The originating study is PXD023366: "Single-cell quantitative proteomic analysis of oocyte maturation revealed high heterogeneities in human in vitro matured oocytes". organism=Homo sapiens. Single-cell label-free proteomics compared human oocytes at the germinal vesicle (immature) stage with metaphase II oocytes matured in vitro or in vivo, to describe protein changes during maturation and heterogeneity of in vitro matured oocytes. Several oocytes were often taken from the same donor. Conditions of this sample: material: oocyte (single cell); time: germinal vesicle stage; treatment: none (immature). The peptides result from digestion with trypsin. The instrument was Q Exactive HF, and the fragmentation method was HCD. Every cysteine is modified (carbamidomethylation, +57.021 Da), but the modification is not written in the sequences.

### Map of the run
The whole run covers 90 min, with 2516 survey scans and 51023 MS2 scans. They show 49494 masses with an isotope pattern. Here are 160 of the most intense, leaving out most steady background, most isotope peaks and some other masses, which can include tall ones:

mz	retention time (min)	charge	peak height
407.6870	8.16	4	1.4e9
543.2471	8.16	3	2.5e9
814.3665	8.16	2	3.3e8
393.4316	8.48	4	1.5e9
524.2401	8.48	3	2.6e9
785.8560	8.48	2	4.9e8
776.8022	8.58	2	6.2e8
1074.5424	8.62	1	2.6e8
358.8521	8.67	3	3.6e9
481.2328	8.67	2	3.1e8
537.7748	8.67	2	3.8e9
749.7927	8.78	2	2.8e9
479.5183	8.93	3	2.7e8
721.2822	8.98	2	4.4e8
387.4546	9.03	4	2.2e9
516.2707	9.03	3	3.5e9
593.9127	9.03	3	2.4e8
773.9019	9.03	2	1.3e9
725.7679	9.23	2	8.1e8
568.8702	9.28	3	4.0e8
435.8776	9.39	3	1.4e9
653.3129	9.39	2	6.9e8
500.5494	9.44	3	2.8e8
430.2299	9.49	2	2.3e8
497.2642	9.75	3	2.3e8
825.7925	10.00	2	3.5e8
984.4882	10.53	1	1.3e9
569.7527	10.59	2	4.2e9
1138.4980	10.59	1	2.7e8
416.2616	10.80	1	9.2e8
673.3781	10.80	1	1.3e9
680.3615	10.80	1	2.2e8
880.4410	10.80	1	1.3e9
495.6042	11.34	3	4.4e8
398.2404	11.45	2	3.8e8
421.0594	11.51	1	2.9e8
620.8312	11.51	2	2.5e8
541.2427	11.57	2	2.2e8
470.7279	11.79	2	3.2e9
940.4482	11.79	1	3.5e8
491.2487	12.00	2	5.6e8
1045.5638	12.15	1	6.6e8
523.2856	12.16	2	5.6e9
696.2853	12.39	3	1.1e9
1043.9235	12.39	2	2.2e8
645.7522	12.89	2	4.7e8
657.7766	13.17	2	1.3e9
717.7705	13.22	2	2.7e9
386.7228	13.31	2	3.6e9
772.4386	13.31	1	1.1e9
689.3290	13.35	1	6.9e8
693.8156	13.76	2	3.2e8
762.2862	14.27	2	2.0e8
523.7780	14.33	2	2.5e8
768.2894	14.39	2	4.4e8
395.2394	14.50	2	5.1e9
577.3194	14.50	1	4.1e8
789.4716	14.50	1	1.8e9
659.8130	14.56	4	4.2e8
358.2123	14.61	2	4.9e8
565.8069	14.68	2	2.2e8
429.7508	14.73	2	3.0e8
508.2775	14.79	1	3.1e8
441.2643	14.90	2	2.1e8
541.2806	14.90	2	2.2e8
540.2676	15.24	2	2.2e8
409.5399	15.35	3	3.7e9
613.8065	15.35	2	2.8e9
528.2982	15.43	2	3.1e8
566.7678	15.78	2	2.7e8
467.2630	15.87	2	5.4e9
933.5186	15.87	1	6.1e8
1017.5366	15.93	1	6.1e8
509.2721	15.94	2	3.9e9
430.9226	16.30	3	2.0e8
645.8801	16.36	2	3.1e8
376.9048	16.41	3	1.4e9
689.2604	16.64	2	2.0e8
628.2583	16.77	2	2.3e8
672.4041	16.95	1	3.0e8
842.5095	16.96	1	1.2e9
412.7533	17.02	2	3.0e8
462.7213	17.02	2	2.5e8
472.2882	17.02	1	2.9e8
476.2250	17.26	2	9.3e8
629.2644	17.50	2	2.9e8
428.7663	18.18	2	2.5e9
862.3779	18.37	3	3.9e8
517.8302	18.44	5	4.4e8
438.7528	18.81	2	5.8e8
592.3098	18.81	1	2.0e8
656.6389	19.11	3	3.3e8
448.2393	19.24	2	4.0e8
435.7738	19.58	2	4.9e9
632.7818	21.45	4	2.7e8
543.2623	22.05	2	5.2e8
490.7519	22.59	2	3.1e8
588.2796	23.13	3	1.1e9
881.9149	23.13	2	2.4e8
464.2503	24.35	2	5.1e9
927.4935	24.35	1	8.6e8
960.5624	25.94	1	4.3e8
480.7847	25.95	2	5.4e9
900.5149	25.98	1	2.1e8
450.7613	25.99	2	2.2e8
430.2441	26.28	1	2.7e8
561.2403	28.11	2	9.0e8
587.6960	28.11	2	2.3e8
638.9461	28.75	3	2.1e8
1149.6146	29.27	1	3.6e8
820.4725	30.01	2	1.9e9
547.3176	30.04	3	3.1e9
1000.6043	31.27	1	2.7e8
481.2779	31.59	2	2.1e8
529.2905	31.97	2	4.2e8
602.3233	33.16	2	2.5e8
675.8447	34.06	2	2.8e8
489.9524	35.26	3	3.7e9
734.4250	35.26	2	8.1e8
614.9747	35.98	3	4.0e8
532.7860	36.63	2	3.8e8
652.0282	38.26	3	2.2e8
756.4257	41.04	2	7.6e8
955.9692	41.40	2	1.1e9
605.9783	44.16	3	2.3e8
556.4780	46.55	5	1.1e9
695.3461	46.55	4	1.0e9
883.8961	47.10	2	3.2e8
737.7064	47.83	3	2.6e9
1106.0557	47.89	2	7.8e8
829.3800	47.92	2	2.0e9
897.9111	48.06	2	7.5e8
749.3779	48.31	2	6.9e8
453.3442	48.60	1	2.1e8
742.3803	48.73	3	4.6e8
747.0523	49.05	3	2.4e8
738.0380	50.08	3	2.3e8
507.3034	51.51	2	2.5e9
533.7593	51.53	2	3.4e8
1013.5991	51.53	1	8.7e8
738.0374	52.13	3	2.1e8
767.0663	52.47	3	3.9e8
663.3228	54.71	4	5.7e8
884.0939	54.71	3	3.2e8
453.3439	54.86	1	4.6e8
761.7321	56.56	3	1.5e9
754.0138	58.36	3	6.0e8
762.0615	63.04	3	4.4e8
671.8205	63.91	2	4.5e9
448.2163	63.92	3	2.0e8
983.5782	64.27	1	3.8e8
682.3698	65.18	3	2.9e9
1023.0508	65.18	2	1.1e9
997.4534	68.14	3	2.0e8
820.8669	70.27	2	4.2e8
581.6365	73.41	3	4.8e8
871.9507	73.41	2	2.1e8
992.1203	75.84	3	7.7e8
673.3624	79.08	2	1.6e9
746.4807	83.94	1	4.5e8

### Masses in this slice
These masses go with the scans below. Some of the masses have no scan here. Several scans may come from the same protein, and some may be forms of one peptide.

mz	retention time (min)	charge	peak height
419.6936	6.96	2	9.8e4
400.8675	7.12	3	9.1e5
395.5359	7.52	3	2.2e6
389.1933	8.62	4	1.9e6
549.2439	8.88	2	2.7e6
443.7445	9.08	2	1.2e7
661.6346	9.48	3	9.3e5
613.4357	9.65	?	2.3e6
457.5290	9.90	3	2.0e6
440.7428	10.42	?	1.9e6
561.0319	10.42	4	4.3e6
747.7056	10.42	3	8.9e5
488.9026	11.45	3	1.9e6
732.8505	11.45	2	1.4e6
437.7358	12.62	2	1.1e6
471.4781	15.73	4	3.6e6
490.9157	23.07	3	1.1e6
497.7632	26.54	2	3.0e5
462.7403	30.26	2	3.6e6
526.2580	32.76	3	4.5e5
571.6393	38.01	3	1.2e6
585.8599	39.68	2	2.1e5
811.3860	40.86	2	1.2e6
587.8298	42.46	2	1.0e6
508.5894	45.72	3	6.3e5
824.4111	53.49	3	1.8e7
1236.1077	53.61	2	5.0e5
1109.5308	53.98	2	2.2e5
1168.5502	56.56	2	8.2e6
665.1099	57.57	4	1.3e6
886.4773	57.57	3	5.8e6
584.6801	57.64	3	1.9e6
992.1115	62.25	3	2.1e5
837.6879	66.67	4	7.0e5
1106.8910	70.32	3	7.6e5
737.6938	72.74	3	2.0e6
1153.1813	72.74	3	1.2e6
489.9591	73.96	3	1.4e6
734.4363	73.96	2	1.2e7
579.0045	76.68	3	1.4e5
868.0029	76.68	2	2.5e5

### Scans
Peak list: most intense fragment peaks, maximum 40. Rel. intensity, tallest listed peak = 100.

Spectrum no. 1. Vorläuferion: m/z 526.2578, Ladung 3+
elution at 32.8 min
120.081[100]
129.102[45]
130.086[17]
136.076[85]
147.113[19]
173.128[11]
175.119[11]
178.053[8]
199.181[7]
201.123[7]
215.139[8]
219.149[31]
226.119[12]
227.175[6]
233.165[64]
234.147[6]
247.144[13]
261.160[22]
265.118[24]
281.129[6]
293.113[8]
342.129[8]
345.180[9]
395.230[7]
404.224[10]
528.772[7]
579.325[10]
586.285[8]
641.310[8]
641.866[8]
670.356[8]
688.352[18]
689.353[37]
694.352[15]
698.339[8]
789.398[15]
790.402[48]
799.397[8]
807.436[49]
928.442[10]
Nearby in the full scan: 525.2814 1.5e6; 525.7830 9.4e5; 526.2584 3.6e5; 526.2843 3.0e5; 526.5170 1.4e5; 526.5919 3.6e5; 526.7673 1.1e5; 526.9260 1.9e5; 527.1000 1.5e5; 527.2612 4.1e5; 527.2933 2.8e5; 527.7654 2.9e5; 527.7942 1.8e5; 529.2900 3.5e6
Candidate sequences:
  YELDKEEFQTFK 99%
Explained peaks:
120.081,imm. F
129.102,y1-H2O
130.086,y1-NH3
136.076,imm. Y
147.113,y1
265.118,a2
293.113,b2
395.230,y3
528.772,y8++
586.285,y9++
670.356,y5
698.339,y11-H2O++
799.397,y6
928.442,y7

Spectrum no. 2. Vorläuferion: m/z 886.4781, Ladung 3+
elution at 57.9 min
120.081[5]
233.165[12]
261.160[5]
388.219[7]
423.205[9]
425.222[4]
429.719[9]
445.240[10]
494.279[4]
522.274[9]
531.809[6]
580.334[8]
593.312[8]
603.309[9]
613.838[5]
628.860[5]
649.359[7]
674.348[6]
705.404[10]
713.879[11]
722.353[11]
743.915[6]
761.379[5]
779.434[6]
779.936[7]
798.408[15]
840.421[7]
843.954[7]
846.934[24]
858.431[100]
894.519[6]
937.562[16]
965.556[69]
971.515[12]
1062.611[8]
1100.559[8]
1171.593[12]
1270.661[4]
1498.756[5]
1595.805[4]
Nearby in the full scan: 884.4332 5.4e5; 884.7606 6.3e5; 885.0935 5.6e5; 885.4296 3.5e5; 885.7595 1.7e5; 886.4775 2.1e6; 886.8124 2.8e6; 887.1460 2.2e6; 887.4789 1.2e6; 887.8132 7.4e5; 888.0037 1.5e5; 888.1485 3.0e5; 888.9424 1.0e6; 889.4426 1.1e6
Candidate sequences:
  FIPRPPSVAPPPMVAEIPSAGTGPGSK 99%
Explained peaks:
120.081,imm. F
233.165,a2
261.160,b2
388.219,y4
423.205,internal-PPPM
425.222,internal-PPMV
429.719,y10++
445.240,y5
522.274,internal-PPPMV
531.809,b10++
580.334,b11++
593.312,internal-PPPMVA
603.309,y7
628.860,b12++
674.348,y8
743.915,b14++
761.379,y9
779.434,b15++
779.936,b15++ iso1
798.408,y17++
840.421,y10-H2O
843.954,b16++
846.934,y18++
858.431,y10
894.519,b8
937.562,a9
965.556,b9
971.515,y11
1062.611,b10
1100.559,y12
1171.593,y13
1270.661,y14
1498.756,y16
1595.805,y17

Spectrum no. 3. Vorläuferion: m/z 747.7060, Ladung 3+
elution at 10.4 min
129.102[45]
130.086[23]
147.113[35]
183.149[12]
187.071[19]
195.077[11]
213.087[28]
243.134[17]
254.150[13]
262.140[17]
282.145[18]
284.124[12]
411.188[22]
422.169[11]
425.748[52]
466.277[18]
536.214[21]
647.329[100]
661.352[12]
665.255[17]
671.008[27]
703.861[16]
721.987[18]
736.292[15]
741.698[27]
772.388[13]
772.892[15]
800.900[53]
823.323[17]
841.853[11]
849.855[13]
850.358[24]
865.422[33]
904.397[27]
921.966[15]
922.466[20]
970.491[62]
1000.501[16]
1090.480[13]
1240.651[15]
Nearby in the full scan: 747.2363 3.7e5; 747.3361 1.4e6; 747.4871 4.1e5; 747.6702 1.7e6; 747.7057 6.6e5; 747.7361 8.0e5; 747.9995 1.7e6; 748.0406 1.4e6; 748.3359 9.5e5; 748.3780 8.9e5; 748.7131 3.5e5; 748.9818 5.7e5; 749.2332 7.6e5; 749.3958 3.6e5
Candidate sequences:
  ETAPLEGHQQQGDERVPPPR 90%
Explained peaks:
213.087,b2-H2O
284.124,b3-H2O
425.748,y7++
466.277,y4
647.329,y17+++
671.008,y18+++
703.861,y12++
741.698,precursor-H2O+++
772.388,y13++
772.892,y13++ iso1
800.900,y14++
865.422,y15++
921.966,y16++
922.466,y16++ iso1
970.491,y17++

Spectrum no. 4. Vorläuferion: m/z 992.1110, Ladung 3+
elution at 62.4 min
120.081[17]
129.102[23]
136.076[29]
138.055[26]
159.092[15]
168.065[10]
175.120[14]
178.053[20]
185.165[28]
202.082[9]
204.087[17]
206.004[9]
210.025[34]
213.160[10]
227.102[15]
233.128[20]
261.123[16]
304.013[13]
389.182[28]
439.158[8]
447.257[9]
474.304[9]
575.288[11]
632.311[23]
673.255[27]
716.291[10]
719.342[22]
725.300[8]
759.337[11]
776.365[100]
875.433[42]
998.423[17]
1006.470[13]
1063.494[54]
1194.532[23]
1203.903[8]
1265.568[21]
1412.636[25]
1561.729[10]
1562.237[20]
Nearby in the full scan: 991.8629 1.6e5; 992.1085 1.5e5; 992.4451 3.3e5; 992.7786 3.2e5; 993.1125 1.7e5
Candidate sequences:
  FSHDADPEVSYNSIFAMGMVGSGTNNAR 99%
Explained peaks:
120.081,imm. F
136.076,imm. Y
175.120,y1
202.082,internal-NS
227.102,internal-PE
439.158,internal-HDAD
575.288,y5
632.311,y6
673.255,b6
716.291,b13-H2O++
719.342,y7
725.300,b13++
759.337,y8-NH3
776.365,y8
875.433,y9
998.423,b9
1006.470,y10
1063.494,y11
1194.532,y12
1265.568,y13
1412.636,y14

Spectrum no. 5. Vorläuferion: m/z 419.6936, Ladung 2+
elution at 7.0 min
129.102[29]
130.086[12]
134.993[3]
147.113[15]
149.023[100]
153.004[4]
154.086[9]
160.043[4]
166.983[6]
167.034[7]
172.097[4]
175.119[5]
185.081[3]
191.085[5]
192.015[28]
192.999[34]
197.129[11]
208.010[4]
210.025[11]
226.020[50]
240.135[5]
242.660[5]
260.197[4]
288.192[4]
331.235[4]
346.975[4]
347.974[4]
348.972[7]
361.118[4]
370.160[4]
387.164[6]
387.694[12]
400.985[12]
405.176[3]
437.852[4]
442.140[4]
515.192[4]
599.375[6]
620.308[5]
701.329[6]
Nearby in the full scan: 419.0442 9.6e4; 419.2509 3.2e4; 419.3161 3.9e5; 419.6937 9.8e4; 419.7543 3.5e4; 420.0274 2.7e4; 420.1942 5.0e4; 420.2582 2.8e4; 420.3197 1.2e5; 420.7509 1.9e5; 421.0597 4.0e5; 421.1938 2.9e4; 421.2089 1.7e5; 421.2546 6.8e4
Candidate sequences:
  M[+15.9949]ACEALK 90%
Explained peaks:
129.102,y1-H2O
130.086,y1-NH3
147.113,y1
191.085,a2
260.197,y2
331.235,y3
387.694,precursor-CH4SO++
515.192,b5-CH4SO
620.308,y5

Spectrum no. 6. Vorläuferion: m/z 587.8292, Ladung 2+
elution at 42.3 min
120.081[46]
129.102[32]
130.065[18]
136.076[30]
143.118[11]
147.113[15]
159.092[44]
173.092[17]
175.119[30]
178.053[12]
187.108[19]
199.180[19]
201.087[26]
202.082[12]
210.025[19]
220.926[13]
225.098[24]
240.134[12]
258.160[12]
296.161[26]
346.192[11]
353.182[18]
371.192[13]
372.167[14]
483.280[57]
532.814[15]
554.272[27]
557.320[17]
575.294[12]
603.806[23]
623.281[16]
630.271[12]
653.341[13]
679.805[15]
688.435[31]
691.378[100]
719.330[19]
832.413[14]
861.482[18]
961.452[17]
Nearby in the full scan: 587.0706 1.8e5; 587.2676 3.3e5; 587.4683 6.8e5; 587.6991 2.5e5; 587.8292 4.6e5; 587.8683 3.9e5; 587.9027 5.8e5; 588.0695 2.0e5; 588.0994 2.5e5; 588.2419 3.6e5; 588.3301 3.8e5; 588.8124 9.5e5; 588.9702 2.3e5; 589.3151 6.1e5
Candidate sequences:
  EALGIPAAASFK 90%
Explained peaks:
120.081,imm. F
129.102,y1-H2O
147.113,y1
173.092,a2
201.087,b2
240.134,internal-PAA
296.161,b3-H2O
346.192,y7++
353.182,b4-H2O
371.192,b4
691.378,y7
861.482,y9

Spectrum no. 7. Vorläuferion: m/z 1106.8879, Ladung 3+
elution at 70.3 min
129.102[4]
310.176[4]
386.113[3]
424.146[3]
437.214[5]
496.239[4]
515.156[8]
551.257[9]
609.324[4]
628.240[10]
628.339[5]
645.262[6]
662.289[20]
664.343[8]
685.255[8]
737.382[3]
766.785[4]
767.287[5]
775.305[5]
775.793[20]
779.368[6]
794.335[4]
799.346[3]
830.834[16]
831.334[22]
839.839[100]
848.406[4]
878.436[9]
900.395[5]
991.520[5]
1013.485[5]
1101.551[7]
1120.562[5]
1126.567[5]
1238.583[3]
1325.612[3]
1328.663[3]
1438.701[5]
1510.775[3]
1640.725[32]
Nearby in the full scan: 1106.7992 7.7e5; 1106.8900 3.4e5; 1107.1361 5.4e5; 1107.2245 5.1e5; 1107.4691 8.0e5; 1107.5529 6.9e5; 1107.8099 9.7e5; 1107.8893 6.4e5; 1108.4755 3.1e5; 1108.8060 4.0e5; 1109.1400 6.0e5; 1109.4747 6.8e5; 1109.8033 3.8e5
Candidate sequences:
  LGEHNIDVLEGNEQFINAAKIITHPNFNGN 90%
Explained peaks:
437.214,b4
551.257,b5
645.262,y6-NH3
662.289,y6
664.343,b6
779.368,b7
799.346,y7
848.406,b15++
878.436,b8
900.395,y8
991.520,b9
1013.485,y9
1120.562,b10
1126.567,y10
1510.775,y14

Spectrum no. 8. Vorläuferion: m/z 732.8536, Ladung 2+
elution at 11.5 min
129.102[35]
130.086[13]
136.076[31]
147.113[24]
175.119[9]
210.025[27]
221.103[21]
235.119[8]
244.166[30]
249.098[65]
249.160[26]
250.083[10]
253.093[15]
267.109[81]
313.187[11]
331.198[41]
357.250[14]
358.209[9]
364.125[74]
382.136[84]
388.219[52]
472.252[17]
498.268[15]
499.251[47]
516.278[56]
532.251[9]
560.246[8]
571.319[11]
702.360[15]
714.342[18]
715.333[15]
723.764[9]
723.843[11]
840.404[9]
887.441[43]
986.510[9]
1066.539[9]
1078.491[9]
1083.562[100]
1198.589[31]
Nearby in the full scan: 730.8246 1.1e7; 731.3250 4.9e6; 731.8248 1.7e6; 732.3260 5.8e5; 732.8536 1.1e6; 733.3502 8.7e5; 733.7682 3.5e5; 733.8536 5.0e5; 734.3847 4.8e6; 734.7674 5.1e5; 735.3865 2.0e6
Candidate sequences:
  EHDPVGQMVNNPK 99%
Explained peaks:
129.102,y1-H2O
130.086,y1-NH3
147.113,y1
244.166,y2
249.098,b2-H2O
253.093,internal-HD
267.109,b2
358.209,y3
364.125,b3-H2O
382.136,b3
472.252,y4
560.246,b5-H2O
571.319,y5
702.360,y6
723.843,precursor-H2O++
887.441,y8
986.510,y9
1066.539,y10-NH3
1083.562,y10
1198.589,y11

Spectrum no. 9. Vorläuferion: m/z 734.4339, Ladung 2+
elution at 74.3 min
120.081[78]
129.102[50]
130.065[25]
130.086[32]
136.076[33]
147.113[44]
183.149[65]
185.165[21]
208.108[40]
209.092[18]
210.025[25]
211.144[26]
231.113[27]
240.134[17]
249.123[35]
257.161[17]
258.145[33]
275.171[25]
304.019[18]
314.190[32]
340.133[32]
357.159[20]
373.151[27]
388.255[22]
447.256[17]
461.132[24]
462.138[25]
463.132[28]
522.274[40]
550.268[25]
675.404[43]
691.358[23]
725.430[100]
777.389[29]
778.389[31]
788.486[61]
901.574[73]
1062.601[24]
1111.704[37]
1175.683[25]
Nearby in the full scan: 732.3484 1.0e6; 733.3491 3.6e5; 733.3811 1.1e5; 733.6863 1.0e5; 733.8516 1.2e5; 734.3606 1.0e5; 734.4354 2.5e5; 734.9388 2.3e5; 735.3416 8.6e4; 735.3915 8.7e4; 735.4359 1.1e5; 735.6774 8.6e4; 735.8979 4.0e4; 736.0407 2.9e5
Candidate sequences:
  QPMPIILSSLLQK 99%
Explained peaks:
129.102,y1-H2O
130.086,y1-NH3
147.113,y1
183.149,internal-PI-CO
208.108,b2-H2O
209.092,b2-NH3
211.144,internal-PI
257.161,y2-H2O
258.145,y2-NH3
275.171,y2
340.133,b3-NH3
357.159,b3
388.255,y3
550.268,b5-NH3
675.404,y6
725.430,precursor-H2O++
788.486,y7
901.574,y8
1062.601,b10-H2O
1111.704,y10
1175.683,b11-H2O

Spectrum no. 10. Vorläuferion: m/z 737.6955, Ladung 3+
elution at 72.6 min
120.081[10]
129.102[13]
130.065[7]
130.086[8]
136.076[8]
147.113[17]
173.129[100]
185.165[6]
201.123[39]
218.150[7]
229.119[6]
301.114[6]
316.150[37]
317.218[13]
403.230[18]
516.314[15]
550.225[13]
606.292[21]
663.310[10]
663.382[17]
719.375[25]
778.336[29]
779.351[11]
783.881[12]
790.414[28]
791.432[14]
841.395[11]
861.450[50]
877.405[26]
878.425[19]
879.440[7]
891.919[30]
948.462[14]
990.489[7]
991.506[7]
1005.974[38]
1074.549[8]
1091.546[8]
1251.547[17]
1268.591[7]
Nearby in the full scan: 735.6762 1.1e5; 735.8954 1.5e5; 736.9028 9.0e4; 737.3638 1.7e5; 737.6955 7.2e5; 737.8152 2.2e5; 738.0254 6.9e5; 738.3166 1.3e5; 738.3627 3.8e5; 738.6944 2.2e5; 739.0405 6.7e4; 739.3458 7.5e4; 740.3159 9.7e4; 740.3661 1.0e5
Candidate sequences:
  SLDLTDNALGDGGVAALCEGLK with a sodium ion in place of a proton (+21.982 Da); the site is not settled 90%
Explained peaks:
129.102,y1-H2O
130.086,y1-NH3
147.113,y1
173.129,a2
201.123,b2
229.119,internal-LD
301.114,internal-DNA
316.150,b3
317.218,y3
606.292,y5
719.375,y6
783.881,y16++
790.414,y7
841.395,y17++
861.450,y8
891.919,y18++
948.462,y19++
1005.974,y20++
1251.547,b13
1268.591,y13

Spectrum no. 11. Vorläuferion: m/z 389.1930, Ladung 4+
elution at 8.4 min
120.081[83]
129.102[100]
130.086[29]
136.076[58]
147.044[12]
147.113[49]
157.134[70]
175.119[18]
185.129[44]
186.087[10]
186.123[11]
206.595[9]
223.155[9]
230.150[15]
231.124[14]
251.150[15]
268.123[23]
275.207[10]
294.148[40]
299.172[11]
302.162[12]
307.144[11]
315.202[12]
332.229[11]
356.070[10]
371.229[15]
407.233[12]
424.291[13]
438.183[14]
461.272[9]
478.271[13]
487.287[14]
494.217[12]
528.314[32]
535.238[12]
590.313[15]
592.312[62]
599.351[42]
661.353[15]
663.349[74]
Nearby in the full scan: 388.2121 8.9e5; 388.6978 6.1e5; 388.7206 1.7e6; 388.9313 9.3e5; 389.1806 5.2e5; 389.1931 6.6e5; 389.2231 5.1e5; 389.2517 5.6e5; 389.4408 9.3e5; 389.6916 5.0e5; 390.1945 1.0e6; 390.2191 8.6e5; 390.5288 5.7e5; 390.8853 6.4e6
Candidate sequences:
  HLCETLKHPMCK 90%
Explained peaks:
129.102,y1-H2O
130.086,y1-NH3
147.113,y1
223.155,a2
251.150,b2
268.123,y4++
307.144,y2
438.183,y3
535.238,y4
Likely interfering peptide: IANAIM[+15.9949]K (2+, m/z 388.72): b2 185.129, y2 294.148, b3 299.172, y3 407.233, y4 478.271, y5 592.312, y6 663.349

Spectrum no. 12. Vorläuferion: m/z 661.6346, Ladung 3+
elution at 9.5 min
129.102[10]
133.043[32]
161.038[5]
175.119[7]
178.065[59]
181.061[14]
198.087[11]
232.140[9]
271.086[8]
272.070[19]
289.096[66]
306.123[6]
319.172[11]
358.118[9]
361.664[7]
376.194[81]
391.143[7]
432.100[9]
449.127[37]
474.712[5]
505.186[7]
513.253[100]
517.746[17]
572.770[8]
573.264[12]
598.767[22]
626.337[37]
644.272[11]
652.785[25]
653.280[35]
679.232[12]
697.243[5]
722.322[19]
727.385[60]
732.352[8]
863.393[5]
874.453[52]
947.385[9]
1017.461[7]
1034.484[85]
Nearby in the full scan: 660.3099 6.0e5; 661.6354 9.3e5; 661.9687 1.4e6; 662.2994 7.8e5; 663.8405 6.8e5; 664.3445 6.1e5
Candidate sequences:
  RHSPEDPEATMTDQGPSK 60%
  something else 40%
Explained peaks:
129.102,y1-H2O
361.664,b6++
474.712,b8++
722.322,b6
732.352,y7
863.393,y8
1017.461,y10-H2O

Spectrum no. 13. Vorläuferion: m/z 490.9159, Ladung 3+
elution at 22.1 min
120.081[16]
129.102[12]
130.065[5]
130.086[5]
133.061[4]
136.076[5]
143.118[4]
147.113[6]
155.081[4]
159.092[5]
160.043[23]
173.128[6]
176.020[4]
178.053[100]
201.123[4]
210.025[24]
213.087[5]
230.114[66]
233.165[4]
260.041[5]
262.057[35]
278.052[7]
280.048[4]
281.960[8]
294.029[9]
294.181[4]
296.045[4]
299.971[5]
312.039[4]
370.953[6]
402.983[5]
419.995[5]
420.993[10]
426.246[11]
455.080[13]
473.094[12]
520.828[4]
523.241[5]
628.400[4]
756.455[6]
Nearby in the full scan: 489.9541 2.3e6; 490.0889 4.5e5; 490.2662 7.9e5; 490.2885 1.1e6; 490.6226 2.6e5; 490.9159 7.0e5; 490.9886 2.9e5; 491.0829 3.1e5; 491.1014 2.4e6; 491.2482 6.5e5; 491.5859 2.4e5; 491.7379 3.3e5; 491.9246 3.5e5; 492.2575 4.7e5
Candidate sequences:
  QAGFHIHSLWM[+15.9949]K 60%
  something else 40%
Explained peaks:
120.081,imm. F
129.102,y1-H2O
130.086,y1-NH3
147.113,y1
159.092,imm. W
523.241,b5-H2O

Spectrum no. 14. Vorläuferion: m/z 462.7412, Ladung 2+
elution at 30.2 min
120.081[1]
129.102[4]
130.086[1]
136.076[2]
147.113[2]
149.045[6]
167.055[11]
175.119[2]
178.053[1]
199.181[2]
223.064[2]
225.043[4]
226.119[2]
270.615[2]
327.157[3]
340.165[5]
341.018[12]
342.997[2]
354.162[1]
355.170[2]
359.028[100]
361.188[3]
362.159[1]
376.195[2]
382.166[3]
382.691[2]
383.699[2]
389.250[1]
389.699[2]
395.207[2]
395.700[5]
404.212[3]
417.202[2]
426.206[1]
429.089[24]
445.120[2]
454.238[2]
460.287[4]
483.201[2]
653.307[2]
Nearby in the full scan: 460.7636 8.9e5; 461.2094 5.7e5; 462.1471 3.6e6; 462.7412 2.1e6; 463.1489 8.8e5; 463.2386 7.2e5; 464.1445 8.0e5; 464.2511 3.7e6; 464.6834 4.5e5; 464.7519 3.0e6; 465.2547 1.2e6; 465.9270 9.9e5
Candidate sequences:
  QPPCLGPR 90%
Explained peaks:
175.119,y1
226.119,b2
483.201,b4
653.307,b6

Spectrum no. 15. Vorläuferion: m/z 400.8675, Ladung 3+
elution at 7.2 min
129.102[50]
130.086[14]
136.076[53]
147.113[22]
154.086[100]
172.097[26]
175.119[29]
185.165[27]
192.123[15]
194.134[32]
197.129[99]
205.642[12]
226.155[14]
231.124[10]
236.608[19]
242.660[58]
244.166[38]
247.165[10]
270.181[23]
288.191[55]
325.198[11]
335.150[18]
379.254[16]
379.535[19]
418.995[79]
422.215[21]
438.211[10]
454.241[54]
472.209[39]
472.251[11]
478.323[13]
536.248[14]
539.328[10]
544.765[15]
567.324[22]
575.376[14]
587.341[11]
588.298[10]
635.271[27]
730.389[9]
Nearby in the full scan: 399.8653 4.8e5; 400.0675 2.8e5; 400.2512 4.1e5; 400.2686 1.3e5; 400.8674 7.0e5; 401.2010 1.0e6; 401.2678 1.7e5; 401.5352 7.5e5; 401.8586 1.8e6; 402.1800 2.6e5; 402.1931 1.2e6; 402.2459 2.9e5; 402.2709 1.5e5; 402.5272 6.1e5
Candidate sequences:
  M[+15.9949]ACEALKHPK 60%
  something else 40%
Explained peaks:
129.102,y1-H2O
130.086,y1-NH3
147.113,y1
226.155,y2-H2O
244.166,y2
379.535,precursor-CH4SO+++

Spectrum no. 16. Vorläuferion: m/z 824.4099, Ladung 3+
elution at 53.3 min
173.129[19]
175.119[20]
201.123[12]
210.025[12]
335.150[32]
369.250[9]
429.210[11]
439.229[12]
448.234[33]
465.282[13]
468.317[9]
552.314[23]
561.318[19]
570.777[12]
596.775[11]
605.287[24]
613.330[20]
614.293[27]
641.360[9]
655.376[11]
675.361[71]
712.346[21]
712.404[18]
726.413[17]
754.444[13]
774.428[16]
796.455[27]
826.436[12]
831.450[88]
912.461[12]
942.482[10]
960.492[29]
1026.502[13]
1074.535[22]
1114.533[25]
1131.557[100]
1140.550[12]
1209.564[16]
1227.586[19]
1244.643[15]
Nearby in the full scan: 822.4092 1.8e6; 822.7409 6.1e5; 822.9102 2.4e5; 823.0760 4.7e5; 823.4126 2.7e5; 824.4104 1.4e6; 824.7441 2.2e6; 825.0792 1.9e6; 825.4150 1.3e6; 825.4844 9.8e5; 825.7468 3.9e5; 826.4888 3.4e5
Candidate sequences:
  SLTHLCLSNNSLGNEGVNLLCR 99%
Explained peaks:
173.129,a2
175.119,y1
201.123,b2
335.150,y2
429.210,internal-LSNN
439.229,b4
448.234,y3
465.282,internal-LTHL
552.314,b5
561.318,y4
570.777,b10++
605.287,b11-H2O++
614.293,b11++
675.361,y5
712.346,b6
774.428,y6
831.450,y7
912.461,b8
942.482,y8-H2O
960.492,y8
1026.502,b9
1074.535,y9
1114.533,y10-NH3
1131.557,y10
1140.550,b10
1209.564,b11-H2O
1227.586,b11
1244.643,y11

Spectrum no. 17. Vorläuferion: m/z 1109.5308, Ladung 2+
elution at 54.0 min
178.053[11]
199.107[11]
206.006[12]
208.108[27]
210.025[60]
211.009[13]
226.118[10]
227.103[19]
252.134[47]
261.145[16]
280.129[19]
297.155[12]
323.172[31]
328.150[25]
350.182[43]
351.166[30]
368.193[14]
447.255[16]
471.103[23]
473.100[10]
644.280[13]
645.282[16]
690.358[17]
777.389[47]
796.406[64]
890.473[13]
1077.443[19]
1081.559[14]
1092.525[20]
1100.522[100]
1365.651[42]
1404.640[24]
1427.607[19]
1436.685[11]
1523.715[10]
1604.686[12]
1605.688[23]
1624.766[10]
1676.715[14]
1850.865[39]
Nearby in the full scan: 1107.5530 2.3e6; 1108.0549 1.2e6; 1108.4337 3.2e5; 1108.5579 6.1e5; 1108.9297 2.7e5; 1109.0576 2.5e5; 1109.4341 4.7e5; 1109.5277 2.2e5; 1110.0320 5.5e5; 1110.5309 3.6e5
Candidate sequences:
  QPAAPETSAPVNSGDPTTTILE plus a sodium ion in place of a proton (+21.982 Da), site not determined 40%
  something else 60%
Explained peaks:
199.107,internal-PT
208.108,b2-H2O
226.118,b2
227.103,internal-PE
261.145,y2
280.129,b3-NH3
297.155,b3
328.150,internal-PET
350.182,b4-H2O
351.166,b4-NH3
368.193,b4
1100.522,precursor-H2O++
1365.651,y13
1427.607,b15-NH3
1436.685,y14
1523.715,y15
1624.766,y16
1850.865,y18

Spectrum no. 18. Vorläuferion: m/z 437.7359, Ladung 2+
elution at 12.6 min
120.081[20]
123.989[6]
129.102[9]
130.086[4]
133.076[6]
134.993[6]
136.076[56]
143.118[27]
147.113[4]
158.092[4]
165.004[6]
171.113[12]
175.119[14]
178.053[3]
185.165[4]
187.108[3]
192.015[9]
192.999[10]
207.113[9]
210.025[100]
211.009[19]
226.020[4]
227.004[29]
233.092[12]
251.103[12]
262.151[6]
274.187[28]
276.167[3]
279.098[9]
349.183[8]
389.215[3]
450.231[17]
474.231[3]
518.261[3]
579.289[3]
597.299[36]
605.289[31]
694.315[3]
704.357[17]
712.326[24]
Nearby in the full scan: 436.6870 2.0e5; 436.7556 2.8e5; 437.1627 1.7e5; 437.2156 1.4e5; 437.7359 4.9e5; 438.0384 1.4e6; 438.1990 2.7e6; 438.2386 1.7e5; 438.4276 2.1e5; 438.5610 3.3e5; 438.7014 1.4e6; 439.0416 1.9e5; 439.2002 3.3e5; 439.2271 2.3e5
Candidate sequences:
  GLVSEDVR 99%
Explained peaks:
143.118,a2
158.092,y1-NH3
171.113,b2
175.119,y1
274.187,y2
389.215,y3
518.261,y4
605.289,y5
704.357,y6

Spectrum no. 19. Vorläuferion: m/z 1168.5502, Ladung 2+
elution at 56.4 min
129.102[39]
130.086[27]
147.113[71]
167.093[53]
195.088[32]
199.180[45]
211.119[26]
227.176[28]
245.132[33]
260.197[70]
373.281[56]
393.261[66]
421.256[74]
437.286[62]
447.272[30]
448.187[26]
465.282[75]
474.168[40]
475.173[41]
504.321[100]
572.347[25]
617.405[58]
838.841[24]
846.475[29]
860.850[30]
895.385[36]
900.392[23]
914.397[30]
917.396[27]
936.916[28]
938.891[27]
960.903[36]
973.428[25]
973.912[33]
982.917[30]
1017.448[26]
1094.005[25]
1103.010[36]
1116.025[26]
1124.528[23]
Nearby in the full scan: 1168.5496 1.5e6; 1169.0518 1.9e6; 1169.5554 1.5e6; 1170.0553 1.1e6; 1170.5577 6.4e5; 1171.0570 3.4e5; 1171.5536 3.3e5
Candidate sequences:
  IITHPNFNGNTLDNDIMLIK + an iron(III) ion in place of three protons (+52.911 Da) (site open) 40%
  something else 60%
Explained peaks:
129.102,y1-H2O
130.086,y1-NH3
147.113,y1
199.180,a2
227.176,b2
245.132,internal-IM
260.197,y2
373.281,y3
437.286,a4
447.272,b4-H2O
465.282,b4
504.321,y4
617.405,y5
846.475,y7
1103.010,y19-H2O++

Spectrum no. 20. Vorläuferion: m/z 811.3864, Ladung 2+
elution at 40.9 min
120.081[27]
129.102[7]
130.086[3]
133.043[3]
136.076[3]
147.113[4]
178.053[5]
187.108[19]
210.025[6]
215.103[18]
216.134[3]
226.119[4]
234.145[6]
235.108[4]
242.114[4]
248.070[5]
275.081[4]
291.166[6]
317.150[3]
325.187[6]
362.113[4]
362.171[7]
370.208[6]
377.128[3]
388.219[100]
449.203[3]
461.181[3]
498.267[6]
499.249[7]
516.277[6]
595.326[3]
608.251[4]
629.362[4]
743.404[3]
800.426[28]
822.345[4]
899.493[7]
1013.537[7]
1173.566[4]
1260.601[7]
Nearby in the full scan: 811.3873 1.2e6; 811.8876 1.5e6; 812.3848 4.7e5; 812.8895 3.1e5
Candidate sequences:
  DVFSCNVGNLQPGSK 99%
Explained peaks:
120.081,imm. F
129.102,y1-H2O
130.086,y1-NH3
133.043,imm. C(cam)
147.113,y1
187.108,a2
215.103,b2
216.134,y2-H2O
226.119,internal-QP
234.145,y2
235.108,internal-FS
242.114,internal-PGS
248.070,internal-SC
275.081,internal-CN
291.166,y3
362.113,internal-SCN
362.171,b3
370.208,y4-H2O
388.219,y4
449.203,b4
461.181,internal-SCNV
498.267,y5-H2O
499.249,y5-NH3
516.277,y5
629.362,y6
743.404,y7
800.426,y8
822.345,b7
899.493,y9
1013.537,y10
1173.566,y11
1260.601,y12

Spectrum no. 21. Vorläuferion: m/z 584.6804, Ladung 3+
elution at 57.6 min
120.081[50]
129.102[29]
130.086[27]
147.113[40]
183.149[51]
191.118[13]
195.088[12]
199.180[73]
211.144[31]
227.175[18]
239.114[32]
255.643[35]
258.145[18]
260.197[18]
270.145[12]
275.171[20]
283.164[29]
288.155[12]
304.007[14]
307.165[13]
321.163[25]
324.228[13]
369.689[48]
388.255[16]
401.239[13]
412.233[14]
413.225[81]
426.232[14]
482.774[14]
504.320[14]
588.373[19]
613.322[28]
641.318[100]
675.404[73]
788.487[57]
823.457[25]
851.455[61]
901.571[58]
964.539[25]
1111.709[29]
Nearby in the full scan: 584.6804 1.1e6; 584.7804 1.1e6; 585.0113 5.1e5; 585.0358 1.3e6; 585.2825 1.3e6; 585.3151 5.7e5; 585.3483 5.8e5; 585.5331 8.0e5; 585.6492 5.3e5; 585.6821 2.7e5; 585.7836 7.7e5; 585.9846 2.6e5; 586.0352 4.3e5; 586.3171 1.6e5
Compared with scan 9, the neutral mass is about 284.17 Da heavier. Recurring here: scan 9's y1, y2, y3, y6, y7, y8 and y10. Shifted by that mass: scan 9's b3 to 641.318 (b5 here).
Candidate sequences:
  QRQPMPIILSSLLQK 99%
Explained peaks:
129.102,y1-H2O
130.086,y1-NH3
147.113,y1
183.149,internal-PI-CO
199.180,internal-II-CO
211.144,internal-PI
227.175,internal-II
255.643,b4++
258.145,y2-NH3
270.145,internal-LSS-H2O
275.171,y2
288.155,internal-LSS
321.163,b5++
324.228,internal-PII
369.689,b6++
388.255,y3
401.239,internal-ILSS
413.225,b3
426.232,b7++
482.774,b8++
588.373,y5
613.322,a5
641.318,b5
675.404,y6
788.487,y7
823.457,a7
851.455,b7
901.571,y8
964.539,b8
1111.709,y10

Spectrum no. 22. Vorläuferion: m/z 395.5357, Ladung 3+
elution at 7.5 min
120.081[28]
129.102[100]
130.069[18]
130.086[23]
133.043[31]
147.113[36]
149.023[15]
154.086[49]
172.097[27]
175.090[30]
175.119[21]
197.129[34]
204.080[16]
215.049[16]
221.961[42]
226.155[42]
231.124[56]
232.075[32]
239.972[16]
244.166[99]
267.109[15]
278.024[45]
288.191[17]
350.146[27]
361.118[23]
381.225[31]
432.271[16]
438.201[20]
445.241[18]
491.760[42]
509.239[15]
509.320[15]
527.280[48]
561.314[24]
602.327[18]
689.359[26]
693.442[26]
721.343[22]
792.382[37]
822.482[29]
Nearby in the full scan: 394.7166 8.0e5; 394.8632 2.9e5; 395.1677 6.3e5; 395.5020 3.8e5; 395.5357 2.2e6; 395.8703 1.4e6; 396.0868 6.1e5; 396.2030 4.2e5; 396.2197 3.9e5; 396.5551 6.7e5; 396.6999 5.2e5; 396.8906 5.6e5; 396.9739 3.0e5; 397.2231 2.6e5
Candidate sequences:
  MACEALKHPK 99%
Explained peaks:
129.102,y1-H2O
130.086,y1-NH3
133.043,imm. C(cam)
147.113,y1
175.090,a2
226.155,y2-H2O
244.166,y2
361.118,internal-ACE
381.225,y3
491.760,y8++
509.320,y4
527.280,y9++
693.442,y6
822.482,y7

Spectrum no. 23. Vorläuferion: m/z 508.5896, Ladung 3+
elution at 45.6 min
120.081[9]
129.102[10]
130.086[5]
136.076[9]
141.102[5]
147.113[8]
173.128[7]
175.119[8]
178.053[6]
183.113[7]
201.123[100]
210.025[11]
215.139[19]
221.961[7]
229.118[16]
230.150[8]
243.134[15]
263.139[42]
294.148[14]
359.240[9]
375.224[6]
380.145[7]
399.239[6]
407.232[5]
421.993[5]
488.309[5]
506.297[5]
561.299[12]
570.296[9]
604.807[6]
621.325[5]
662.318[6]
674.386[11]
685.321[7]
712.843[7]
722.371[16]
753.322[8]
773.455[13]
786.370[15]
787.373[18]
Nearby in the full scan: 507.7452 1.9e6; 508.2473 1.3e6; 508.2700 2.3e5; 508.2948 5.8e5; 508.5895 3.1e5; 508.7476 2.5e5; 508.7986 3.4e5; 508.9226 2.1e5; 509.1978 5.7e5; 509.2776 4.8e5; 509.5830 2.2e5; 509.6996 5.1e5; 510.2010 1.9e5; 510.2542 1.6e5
Candidate sequences:
  VTDQGVMPLSDALR + a sodium ion in place of a proton (+21.982 Da) (site open) 90%
Explained peaks:
173.128,a2
175.119,y1
183.113,b2-H2O
201.123,b2
359.240,y3
561.299,y5
662.318,y12++
674.386,y6
712.843,y13++
753.322,b7

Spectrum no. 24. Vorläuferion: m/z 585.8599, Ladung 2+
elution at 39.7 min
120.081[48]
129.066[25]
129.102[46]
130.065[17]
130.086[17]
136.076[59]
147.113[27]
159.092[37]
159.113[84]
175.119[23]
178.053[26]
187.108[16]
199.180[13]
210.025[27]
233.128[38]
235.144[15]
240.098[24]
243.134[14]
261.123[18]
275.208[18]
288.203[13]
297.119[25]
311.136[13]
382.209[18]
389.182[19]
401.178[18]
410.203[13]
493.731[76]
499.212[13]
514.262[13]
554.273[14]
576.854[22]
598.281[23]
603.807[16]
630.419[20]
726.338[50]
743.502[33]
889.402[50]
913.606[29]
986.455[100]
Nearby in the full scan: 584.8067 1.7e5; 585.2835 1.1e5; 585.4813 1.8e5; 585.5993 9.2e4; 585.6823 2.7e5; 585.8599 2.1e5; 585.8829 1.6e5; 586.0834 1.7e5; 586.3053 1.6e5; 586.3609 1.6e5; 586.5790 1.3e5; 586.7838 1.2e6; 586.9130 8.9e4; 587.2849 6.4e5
Candidate sequences:
  EQGLIEILKK 99%
Explained peaks:
129.102,y1-H2O
130.086,y1-NH3
147.113,y1
240.098,b2-H2O
275.208,y2
297.119,b3-H2O
410.203,b4-H2O
576.854,precursor-H2O++
630.419,y5
743.502,y6
913.606,y8

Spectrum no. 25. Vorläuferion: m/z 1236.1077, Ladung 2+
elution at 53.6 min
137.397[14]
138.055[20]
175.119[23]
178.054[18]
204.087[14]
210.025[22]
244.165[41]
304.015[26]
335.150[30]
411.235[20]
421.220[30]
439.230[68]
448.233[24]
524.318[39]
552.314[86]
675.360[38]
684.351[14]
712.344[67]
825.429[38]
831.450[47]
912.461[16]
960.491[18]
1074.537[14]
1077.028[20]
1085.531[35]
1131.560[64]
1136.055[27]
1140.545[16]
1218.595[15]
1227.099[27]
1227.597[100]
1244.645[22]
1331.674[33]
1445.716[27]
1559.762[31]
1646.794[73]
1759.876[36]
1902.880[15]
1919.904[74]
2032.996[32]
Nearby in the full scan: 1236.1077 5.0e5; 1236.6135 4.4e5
Same neutral mass as scan 16, in a different charge state and at about the same time. Shared peaks include that scan's y2, y3, y5, y7, y8, y9, y10 and y11.
Candidate sequences:
  SLTHLCLSNNSLGNEGVNLLCR 99%
Explained peaks:
175.119,y1
335.150,y2
411.235,a4
421.220,b4-H2O
439.230,b4
448.233,y3
524.318,a5
552.314,b5
675.360,y5
684.351,a6
712.344,b6
825.429,b7
831.450,y7
912.461,b8
960.491,y8
1074.537,y9
1085.531,y19++
1131.560,y10
1136.055,y20++
1140.545,b10
1227.099,precursor-H2O++
1244.645,y11
1331.674,y12
1445.716,y13
1559.762,y14
1646.794,y15
1759.876,y16
1902.880,y17-NH3
1919.904,y17
2032.996,y18

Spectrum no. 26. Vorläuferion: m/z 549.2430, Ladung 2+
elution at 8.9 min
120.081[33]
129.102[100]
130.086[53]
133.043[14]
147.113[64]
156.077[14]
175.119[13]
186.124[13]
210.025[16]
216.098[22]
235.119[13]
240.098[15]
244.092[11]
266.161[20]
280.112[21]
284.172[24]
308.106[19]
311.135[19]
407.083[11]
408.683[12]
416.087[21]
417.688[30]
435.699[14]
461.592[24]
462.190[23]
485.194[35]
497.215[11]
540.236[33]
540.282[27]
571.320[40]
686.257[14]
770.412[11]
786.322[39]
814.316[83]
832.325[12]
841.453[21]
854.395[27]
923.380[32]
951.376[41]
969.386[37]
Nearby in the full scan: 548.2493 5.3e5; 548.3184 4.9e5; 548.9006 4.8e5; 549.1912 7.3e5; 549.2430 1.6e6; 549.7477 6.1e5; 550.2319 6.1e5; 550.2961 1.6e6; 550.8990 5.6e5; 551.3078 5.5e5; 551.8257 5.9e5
Candidate sequences:
  KEDM[+15.9949]M[+15.9949]FHK 90%
Explained peaks:
120.081,imm. F
129.102,y1-H2O
130.086,y1-NH3
147.113,y1
266.161,y2-H2O
284.172,y2
485.194,y7++
540.236,precursor-H2O++
786.322,a6
814.316,b6
923.380,a7
951.376,b7
969.386,y7

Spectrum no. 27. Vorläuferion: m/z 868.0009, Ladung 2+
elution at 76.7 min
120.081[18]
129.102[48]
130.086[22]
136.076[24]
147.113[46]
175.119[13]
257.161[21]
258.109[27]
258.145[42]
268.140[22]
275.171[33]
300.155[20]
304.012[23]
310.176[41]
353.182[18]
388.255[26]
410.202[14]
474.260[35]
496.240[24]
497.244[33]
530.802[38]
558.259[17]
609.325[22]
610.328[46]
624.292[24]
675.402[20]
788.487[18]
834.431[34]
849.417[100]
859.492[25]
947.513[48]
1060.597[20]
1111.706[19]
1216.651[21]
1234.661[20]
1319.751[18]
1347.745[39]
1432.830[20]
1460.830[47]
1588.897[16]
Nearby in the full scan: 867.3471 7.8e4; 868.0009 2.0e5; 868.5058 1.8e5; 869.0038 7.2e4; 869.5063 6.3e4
Against scan 21, the neutral mass is about 17.03 Da lighter. The peaks in common include scan 21's y1, y2, y3, y6, y7 and y10. Moved by the same mass, divided by the ion's charge: scan 21's b5 to 624.292, b7 to 834.431, b8 to 947.513, b8++ to 474.260.
Candidate sequences:
  [-17.0265]-QRQPMPIILSSLLQK 99%
Explained peaks:
129.102,y1-H2O
130.086,y1-NH3
147.113,y1
257.161,y2-H2O
258.145,y2-NH3
268.140,b2
275.171,y2
388.255,y3
474.260,b8++
530.802,b9++
609.325,b11-NH3++
624.292,b5
675.402,y6
788.487,y7
834.431,b7
859.492,precursor-NH3++
947.513,b8
1060.597,b9
1111.706,y10
1216.651,b11-H2O
1234.661,b11
1319.751,a12
1347.745,b12
1432.830,a13
1460.830,b13
1588.897,b14

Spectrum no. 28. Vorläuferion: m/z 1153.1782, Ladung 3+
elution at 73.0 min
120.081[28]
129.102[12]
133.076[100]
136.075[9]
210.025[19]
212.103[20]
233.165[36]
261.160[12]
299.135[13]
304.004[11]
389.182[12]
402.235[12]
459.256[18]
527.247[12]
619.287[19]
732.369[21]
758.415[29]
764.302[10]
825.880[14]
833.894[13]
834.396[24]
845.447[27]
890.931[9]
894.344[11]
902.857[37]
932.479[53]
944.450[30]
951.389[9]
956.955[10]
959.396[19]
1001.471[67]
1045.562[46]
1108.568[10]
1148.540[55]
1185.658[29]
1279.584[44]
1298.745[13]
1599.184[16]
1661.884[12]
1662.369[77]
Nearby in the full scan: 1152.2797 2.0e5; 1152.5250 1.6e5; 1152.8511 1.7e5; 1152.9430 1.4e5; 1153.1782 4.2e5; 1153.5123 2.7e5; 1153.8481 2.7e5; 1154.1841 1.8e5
Candidate sequences:
  LFPN[+0.9840]SLDQTDMHGDSEYNIMFGPDICGPGTK 30%
  LFPNSLDQTDMHGDSEYNIMFGPDICGPGTK via the M+1 peak 25%
  LFPNSLDQTDMHGDSEYN[+0.9840]IMFGPDICGPGTK 20%
  something else 25%
Explained peaks (top candidate):
120.081,imm. F
129.102,y1-H2O
136.075,imm. Y
212.103,internal-GPG
233.165,a2
261.160,b2
402.235,y4
459.256,y5
619.287,y6
732.369,y7
944.450,y9
1001.471,y10
1148.540,y11
1279.584,y12
1599.184,y29++

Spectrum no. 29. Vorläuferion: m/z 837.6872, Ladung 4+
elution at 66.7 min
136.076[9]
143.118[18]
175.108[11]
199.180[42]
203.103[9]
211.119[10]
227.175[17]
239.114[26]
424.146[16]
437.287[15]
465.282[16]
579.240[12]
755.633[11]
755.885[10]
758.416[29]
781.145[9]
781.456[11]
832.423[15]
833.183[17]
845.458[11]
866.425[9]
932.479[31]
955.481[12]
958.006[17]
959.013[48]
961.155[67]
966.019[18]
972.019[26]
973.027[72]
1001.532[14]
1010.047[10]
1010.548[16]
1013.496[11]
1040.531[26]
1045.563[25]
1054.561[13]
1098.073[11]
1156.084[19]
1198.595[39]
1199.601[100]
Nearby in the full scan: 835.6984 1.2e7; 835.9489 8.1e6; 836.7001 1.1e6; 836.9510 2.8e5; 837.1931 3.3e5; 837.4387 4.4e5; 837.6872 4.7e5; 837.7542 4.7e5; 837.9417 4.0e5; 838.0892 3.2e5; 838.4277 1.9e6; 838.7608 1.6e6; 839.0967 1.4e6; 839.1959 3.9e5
Candidate sequences:
  IITHPNFNGNTLDNDIM[+15.9949]LIKLSSPATLNSR with a sodium ion in place of a proton (+21.982 Da) (unlocalised) 40%
  something else 60%
Explained peaks:
199.180,a2
227.175,b2
437.287,a4
465.282,b4
758.416,y7
833.183,precursor-H2O++++
932.479,y9
1045.563,y10

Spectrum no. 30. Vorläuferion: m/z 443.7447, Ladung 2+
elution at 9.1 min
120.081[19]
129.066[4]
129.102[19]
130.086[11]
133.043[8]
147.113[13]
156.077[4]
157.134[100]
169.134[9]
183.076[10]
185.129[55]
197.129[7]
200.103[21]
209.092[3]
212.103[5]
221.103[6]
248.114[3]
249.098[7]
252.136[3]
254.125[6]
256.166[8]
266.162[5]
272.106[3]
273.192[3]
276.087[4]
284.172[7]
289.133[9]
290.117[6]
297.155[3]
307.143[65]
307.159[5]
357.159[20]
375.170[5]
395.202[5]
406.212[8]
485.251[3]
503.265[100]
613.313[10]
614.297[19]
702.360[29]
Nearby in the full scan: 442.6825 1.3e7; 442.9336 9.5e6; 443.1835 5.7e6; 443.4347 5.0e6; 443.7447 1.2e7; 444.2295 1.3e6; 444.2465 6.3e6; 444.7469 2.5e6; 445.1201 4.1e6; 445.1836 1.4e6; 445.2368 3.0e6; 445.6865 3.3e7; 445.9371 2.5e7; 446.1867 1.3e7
Candidate sequences:
  ALAQPVCK 99%
Explained peaks:
129.102,y1-H2O
130.086,y1-NH3
133.043,imm. C(cam)
147.113,y1
157.134,a2
169.134,internal-PV-CO
185.129,b2
197.129,internal-PV
200.103,internal-AQ
252.136,y4++
256.166,b3
289.133,y2-H2O
290.117,y2-NH3
297.155,internal-AQP
307.143,y2
357.159,internal-PVC
406.212,y3
485.251,y4-H2O
503.265,y4
614.297,y5-NH3
702.360,y6

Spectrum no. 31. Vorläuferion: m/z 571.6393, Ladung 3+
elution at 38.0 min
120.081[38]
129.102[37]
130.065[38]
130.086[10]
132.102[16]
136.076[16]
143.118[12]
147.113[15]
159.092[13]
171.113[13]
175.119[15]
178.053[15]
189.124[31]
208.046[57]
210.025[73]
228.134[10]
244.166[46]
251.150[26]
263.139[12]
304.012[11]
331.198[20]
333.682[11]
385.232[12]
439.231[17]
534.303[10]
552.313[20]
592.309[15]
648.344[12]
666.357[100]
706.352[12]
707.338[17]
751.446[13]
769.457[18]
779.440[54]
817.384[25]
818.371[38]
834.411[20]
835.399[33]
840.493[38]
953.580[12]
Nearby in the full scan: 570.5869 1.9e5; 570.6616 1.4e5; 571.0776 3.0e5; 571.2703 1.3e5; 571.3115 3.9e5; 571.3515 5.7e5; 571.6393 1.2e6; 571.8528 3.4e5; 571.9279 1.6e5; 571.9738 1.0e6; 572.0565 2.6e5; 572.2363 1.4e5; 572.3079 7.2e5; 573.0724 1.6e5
Candidate sequences:
  HLTSLNLVQN[+0.9840]NFSPK 90%
Explained peaks:
120.081,imm. F
129.102,y1-H2O
130.086,y1-NH3
147.113,y1
228.134,internal-LN
244.166,y2
251.150,b2
331.198,y3
333.682,b6++
439.231,b4
534.303,b5-H2O
552.313,b5
592.309,y5
648.344,b6-H2O
666.357,b6
707.338,y6
751.446,a7
779.440,b7
817.384,y7-H2O
818.371,y7-NH3
835.399,y7

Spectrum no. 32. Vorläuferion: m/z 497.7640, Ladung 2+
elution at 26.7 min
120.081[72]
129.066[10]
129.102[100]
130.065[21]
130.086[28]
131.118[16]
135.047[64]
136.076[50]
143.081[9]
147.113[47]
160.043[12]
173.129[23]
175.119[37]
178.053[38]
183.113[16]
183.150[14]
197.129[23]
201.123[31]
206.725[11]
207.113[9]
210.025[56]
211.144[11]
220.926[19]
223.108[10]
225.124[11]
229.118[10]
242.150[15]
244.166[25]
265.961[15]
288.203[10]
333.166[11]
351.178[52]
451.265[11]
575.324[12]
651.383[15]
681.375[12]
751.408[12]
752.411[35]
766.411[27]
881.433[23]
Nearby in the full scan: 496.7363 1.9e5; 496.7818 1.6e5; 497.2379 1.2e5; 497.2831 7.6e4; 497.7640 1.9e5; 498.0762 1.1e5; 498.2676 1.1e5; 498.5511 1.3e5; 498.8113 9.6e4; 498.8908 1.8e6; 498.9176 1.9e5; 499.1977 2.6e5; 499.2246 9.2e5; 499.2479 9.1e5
Candidate sequences:
  LDDTVYLR 99%
Explained peaks:
136.076,imm. Y
175.119,y1
201.123,a2
229.118,b2
288.203,y2
451.265,y3
651.383,y5
766.411,y6
881.433,y7

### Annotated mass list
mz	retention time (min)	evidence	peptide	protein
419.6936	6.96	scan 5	M[+15.9949]ACEALK	NLRP5
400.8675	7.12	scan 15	M[+15.9949]ACEALKHPK (uncertain)	NLRP5, if the peptide is right
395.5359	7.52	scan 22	MACEALKHPK	NLRP5
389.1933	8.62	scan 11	HLCETLKHPMCK	NLRP9
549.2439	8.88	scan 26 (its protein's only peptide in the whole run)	KEDM[+15.9949]M[+15.9949]FHK	ADCY6 (rests on one peptide)
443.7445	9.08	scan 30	ALAQPVCK	NLRP9
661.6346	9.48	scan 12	RHSPEDPEATMTDQGPSK (uncertain)	NLRP5, if the peptide is right
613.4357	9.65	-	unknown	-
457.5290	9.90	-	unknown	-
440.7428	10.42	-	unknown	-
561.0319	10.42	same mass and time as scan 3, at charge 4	ETAPLEGHQQQGDERVPPPR	YBX2
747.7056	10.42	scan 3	ETAPLEGHQQQGDERVPPPR	YBX2
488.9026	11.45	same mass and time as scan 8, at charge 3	EHDPVGQMVNNPK	CSE1L
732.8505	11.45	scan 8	EHDPVGQMVNNPK	CSE1L
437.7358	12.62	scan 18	GLVSEDVR	NLRP5
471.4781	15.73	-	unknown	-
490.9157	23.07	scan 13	QAGFHIHSLWM[+15.9949]K (uncertain)	NLRP5, if the peptide is right
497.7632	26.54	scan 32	LDDTVYLR	FASTKD2
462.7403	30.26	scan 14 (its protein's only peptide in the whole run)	QPPCLGPR	GLTPD2 (rests on one peptide)
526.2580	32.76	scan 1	YELDKEEFQTFK	NLRP5
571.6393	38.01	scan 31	HLTSLNLVQN[+0.9840]NFSPK	NLRP5
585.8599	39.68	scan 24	EQGLIEILKK	PDCD5
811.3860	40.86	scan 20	DVFSCNVGNLQPGSK	VWA5A
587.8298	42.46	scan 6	EALGIPAAASFK	ATIC
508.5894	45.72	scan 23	VTDQGVMPLSDALR + a sodium ion in place of a proton (+21.982 Da) (site open)	NLRP5
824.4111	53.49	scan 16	SLTHLCLSNNSLGNEGVNLLCR	NLRP5
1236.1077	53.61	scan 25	SLTHLCLSNNSLGNEGVNLLCR	NLRP5
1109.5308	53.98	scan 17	QPAAPETSAPVNSGDPTTTILE with a sodium ion in place of a proton (+21.982 Da) (unlocalised) (only a guess)	YBX2, if the peptide is right
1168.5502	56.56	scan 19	IITHPNFNGNTLDNDIMLIK with an iron(III) ion in place of three protons (+52.911 Da) (unlocalised) (only a guess)	Trypsin (P00761) of Sus scrofa, a contaminant, if the peptide is right
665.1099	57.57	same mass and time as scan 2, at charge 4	FIPRPPSVAPPPMVAEIPSAGTGPGSK	YBX2
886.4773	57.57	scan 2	FIPRPPSVAPPPMVAEIPSAGTGPGSK	YBX2
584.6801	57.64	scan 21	QRQPMPIILSSLLQK	NLRP9
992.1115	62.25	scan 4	FSHDADPEVSYNSIFAMGMVGSGTNNAR	PSMD2
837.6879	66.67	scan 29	IITHPNFNGNTLDNDIM[+15.9949]LIKLSSPATLNSR and a sodium ion in place of a proton (+21.982 Da), position not fixed by the fragments (only a guess)	Trypsin (P00761) of Sus scrofa, a contaminant, if the peptide is right
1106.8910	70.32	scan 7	LGEHNIDVLEGNEQFINAAKIITHPNFNGN	Trypsin (P00761) of Sus scrofa, a contaminant
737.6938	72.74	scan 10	SLDLTDNALGDGGVAALCEGLK with a sodium ion in place of a proton (+21.982 Da); the site is not settled	NLRP5
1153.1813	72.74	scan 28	LFPN[+0.9840]SLDQTDMHGDSEYNIMFGPDICGPGTK (only a guess)	CALR, if the peptide is right
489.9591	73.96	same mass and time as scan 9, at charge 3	QPMPIILSSLLQK	NLRP9
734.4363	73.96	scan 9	QPMPIILSSLLQK	NLRP9
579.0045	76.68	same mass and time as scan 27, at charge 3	[-17.0265]-QRQPMPIILSSLLQK	NLRP9
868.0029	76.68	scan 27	[-17.0265]-QRQPMPIILSSLLQK	NLRP9

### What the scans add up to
- Scans 1, 5, 10, 16, 18, 22, 23, 25 and 31: 8 peptides of NACHT, LRR and PYD domains-containing protein 5 (NLRP5, P59047). These scans cover residues 70-81, 639-646, 856-865, 906-919, 952-973, 1069-1090 and 1123-1137 of its 1200 residues. Scans 12, 13 and 15 may belong here too.
- Scans 2 and 3: 2 peptides of Y-box-binding protein 2 (YBX2, Q9Y2T7). These scans cover residues 183-209 and 257-276 of its 364 residues. Scan 17 may belong here too.
- Scans 9, 11, 21, 27 and 30: 4 peptides of NACHT, LRR and PYD domains-containing protein 9 (NLRP9, Q7RTR0). These scans cover residues 249-263, 653-660 and 704-715 of its 991 residues.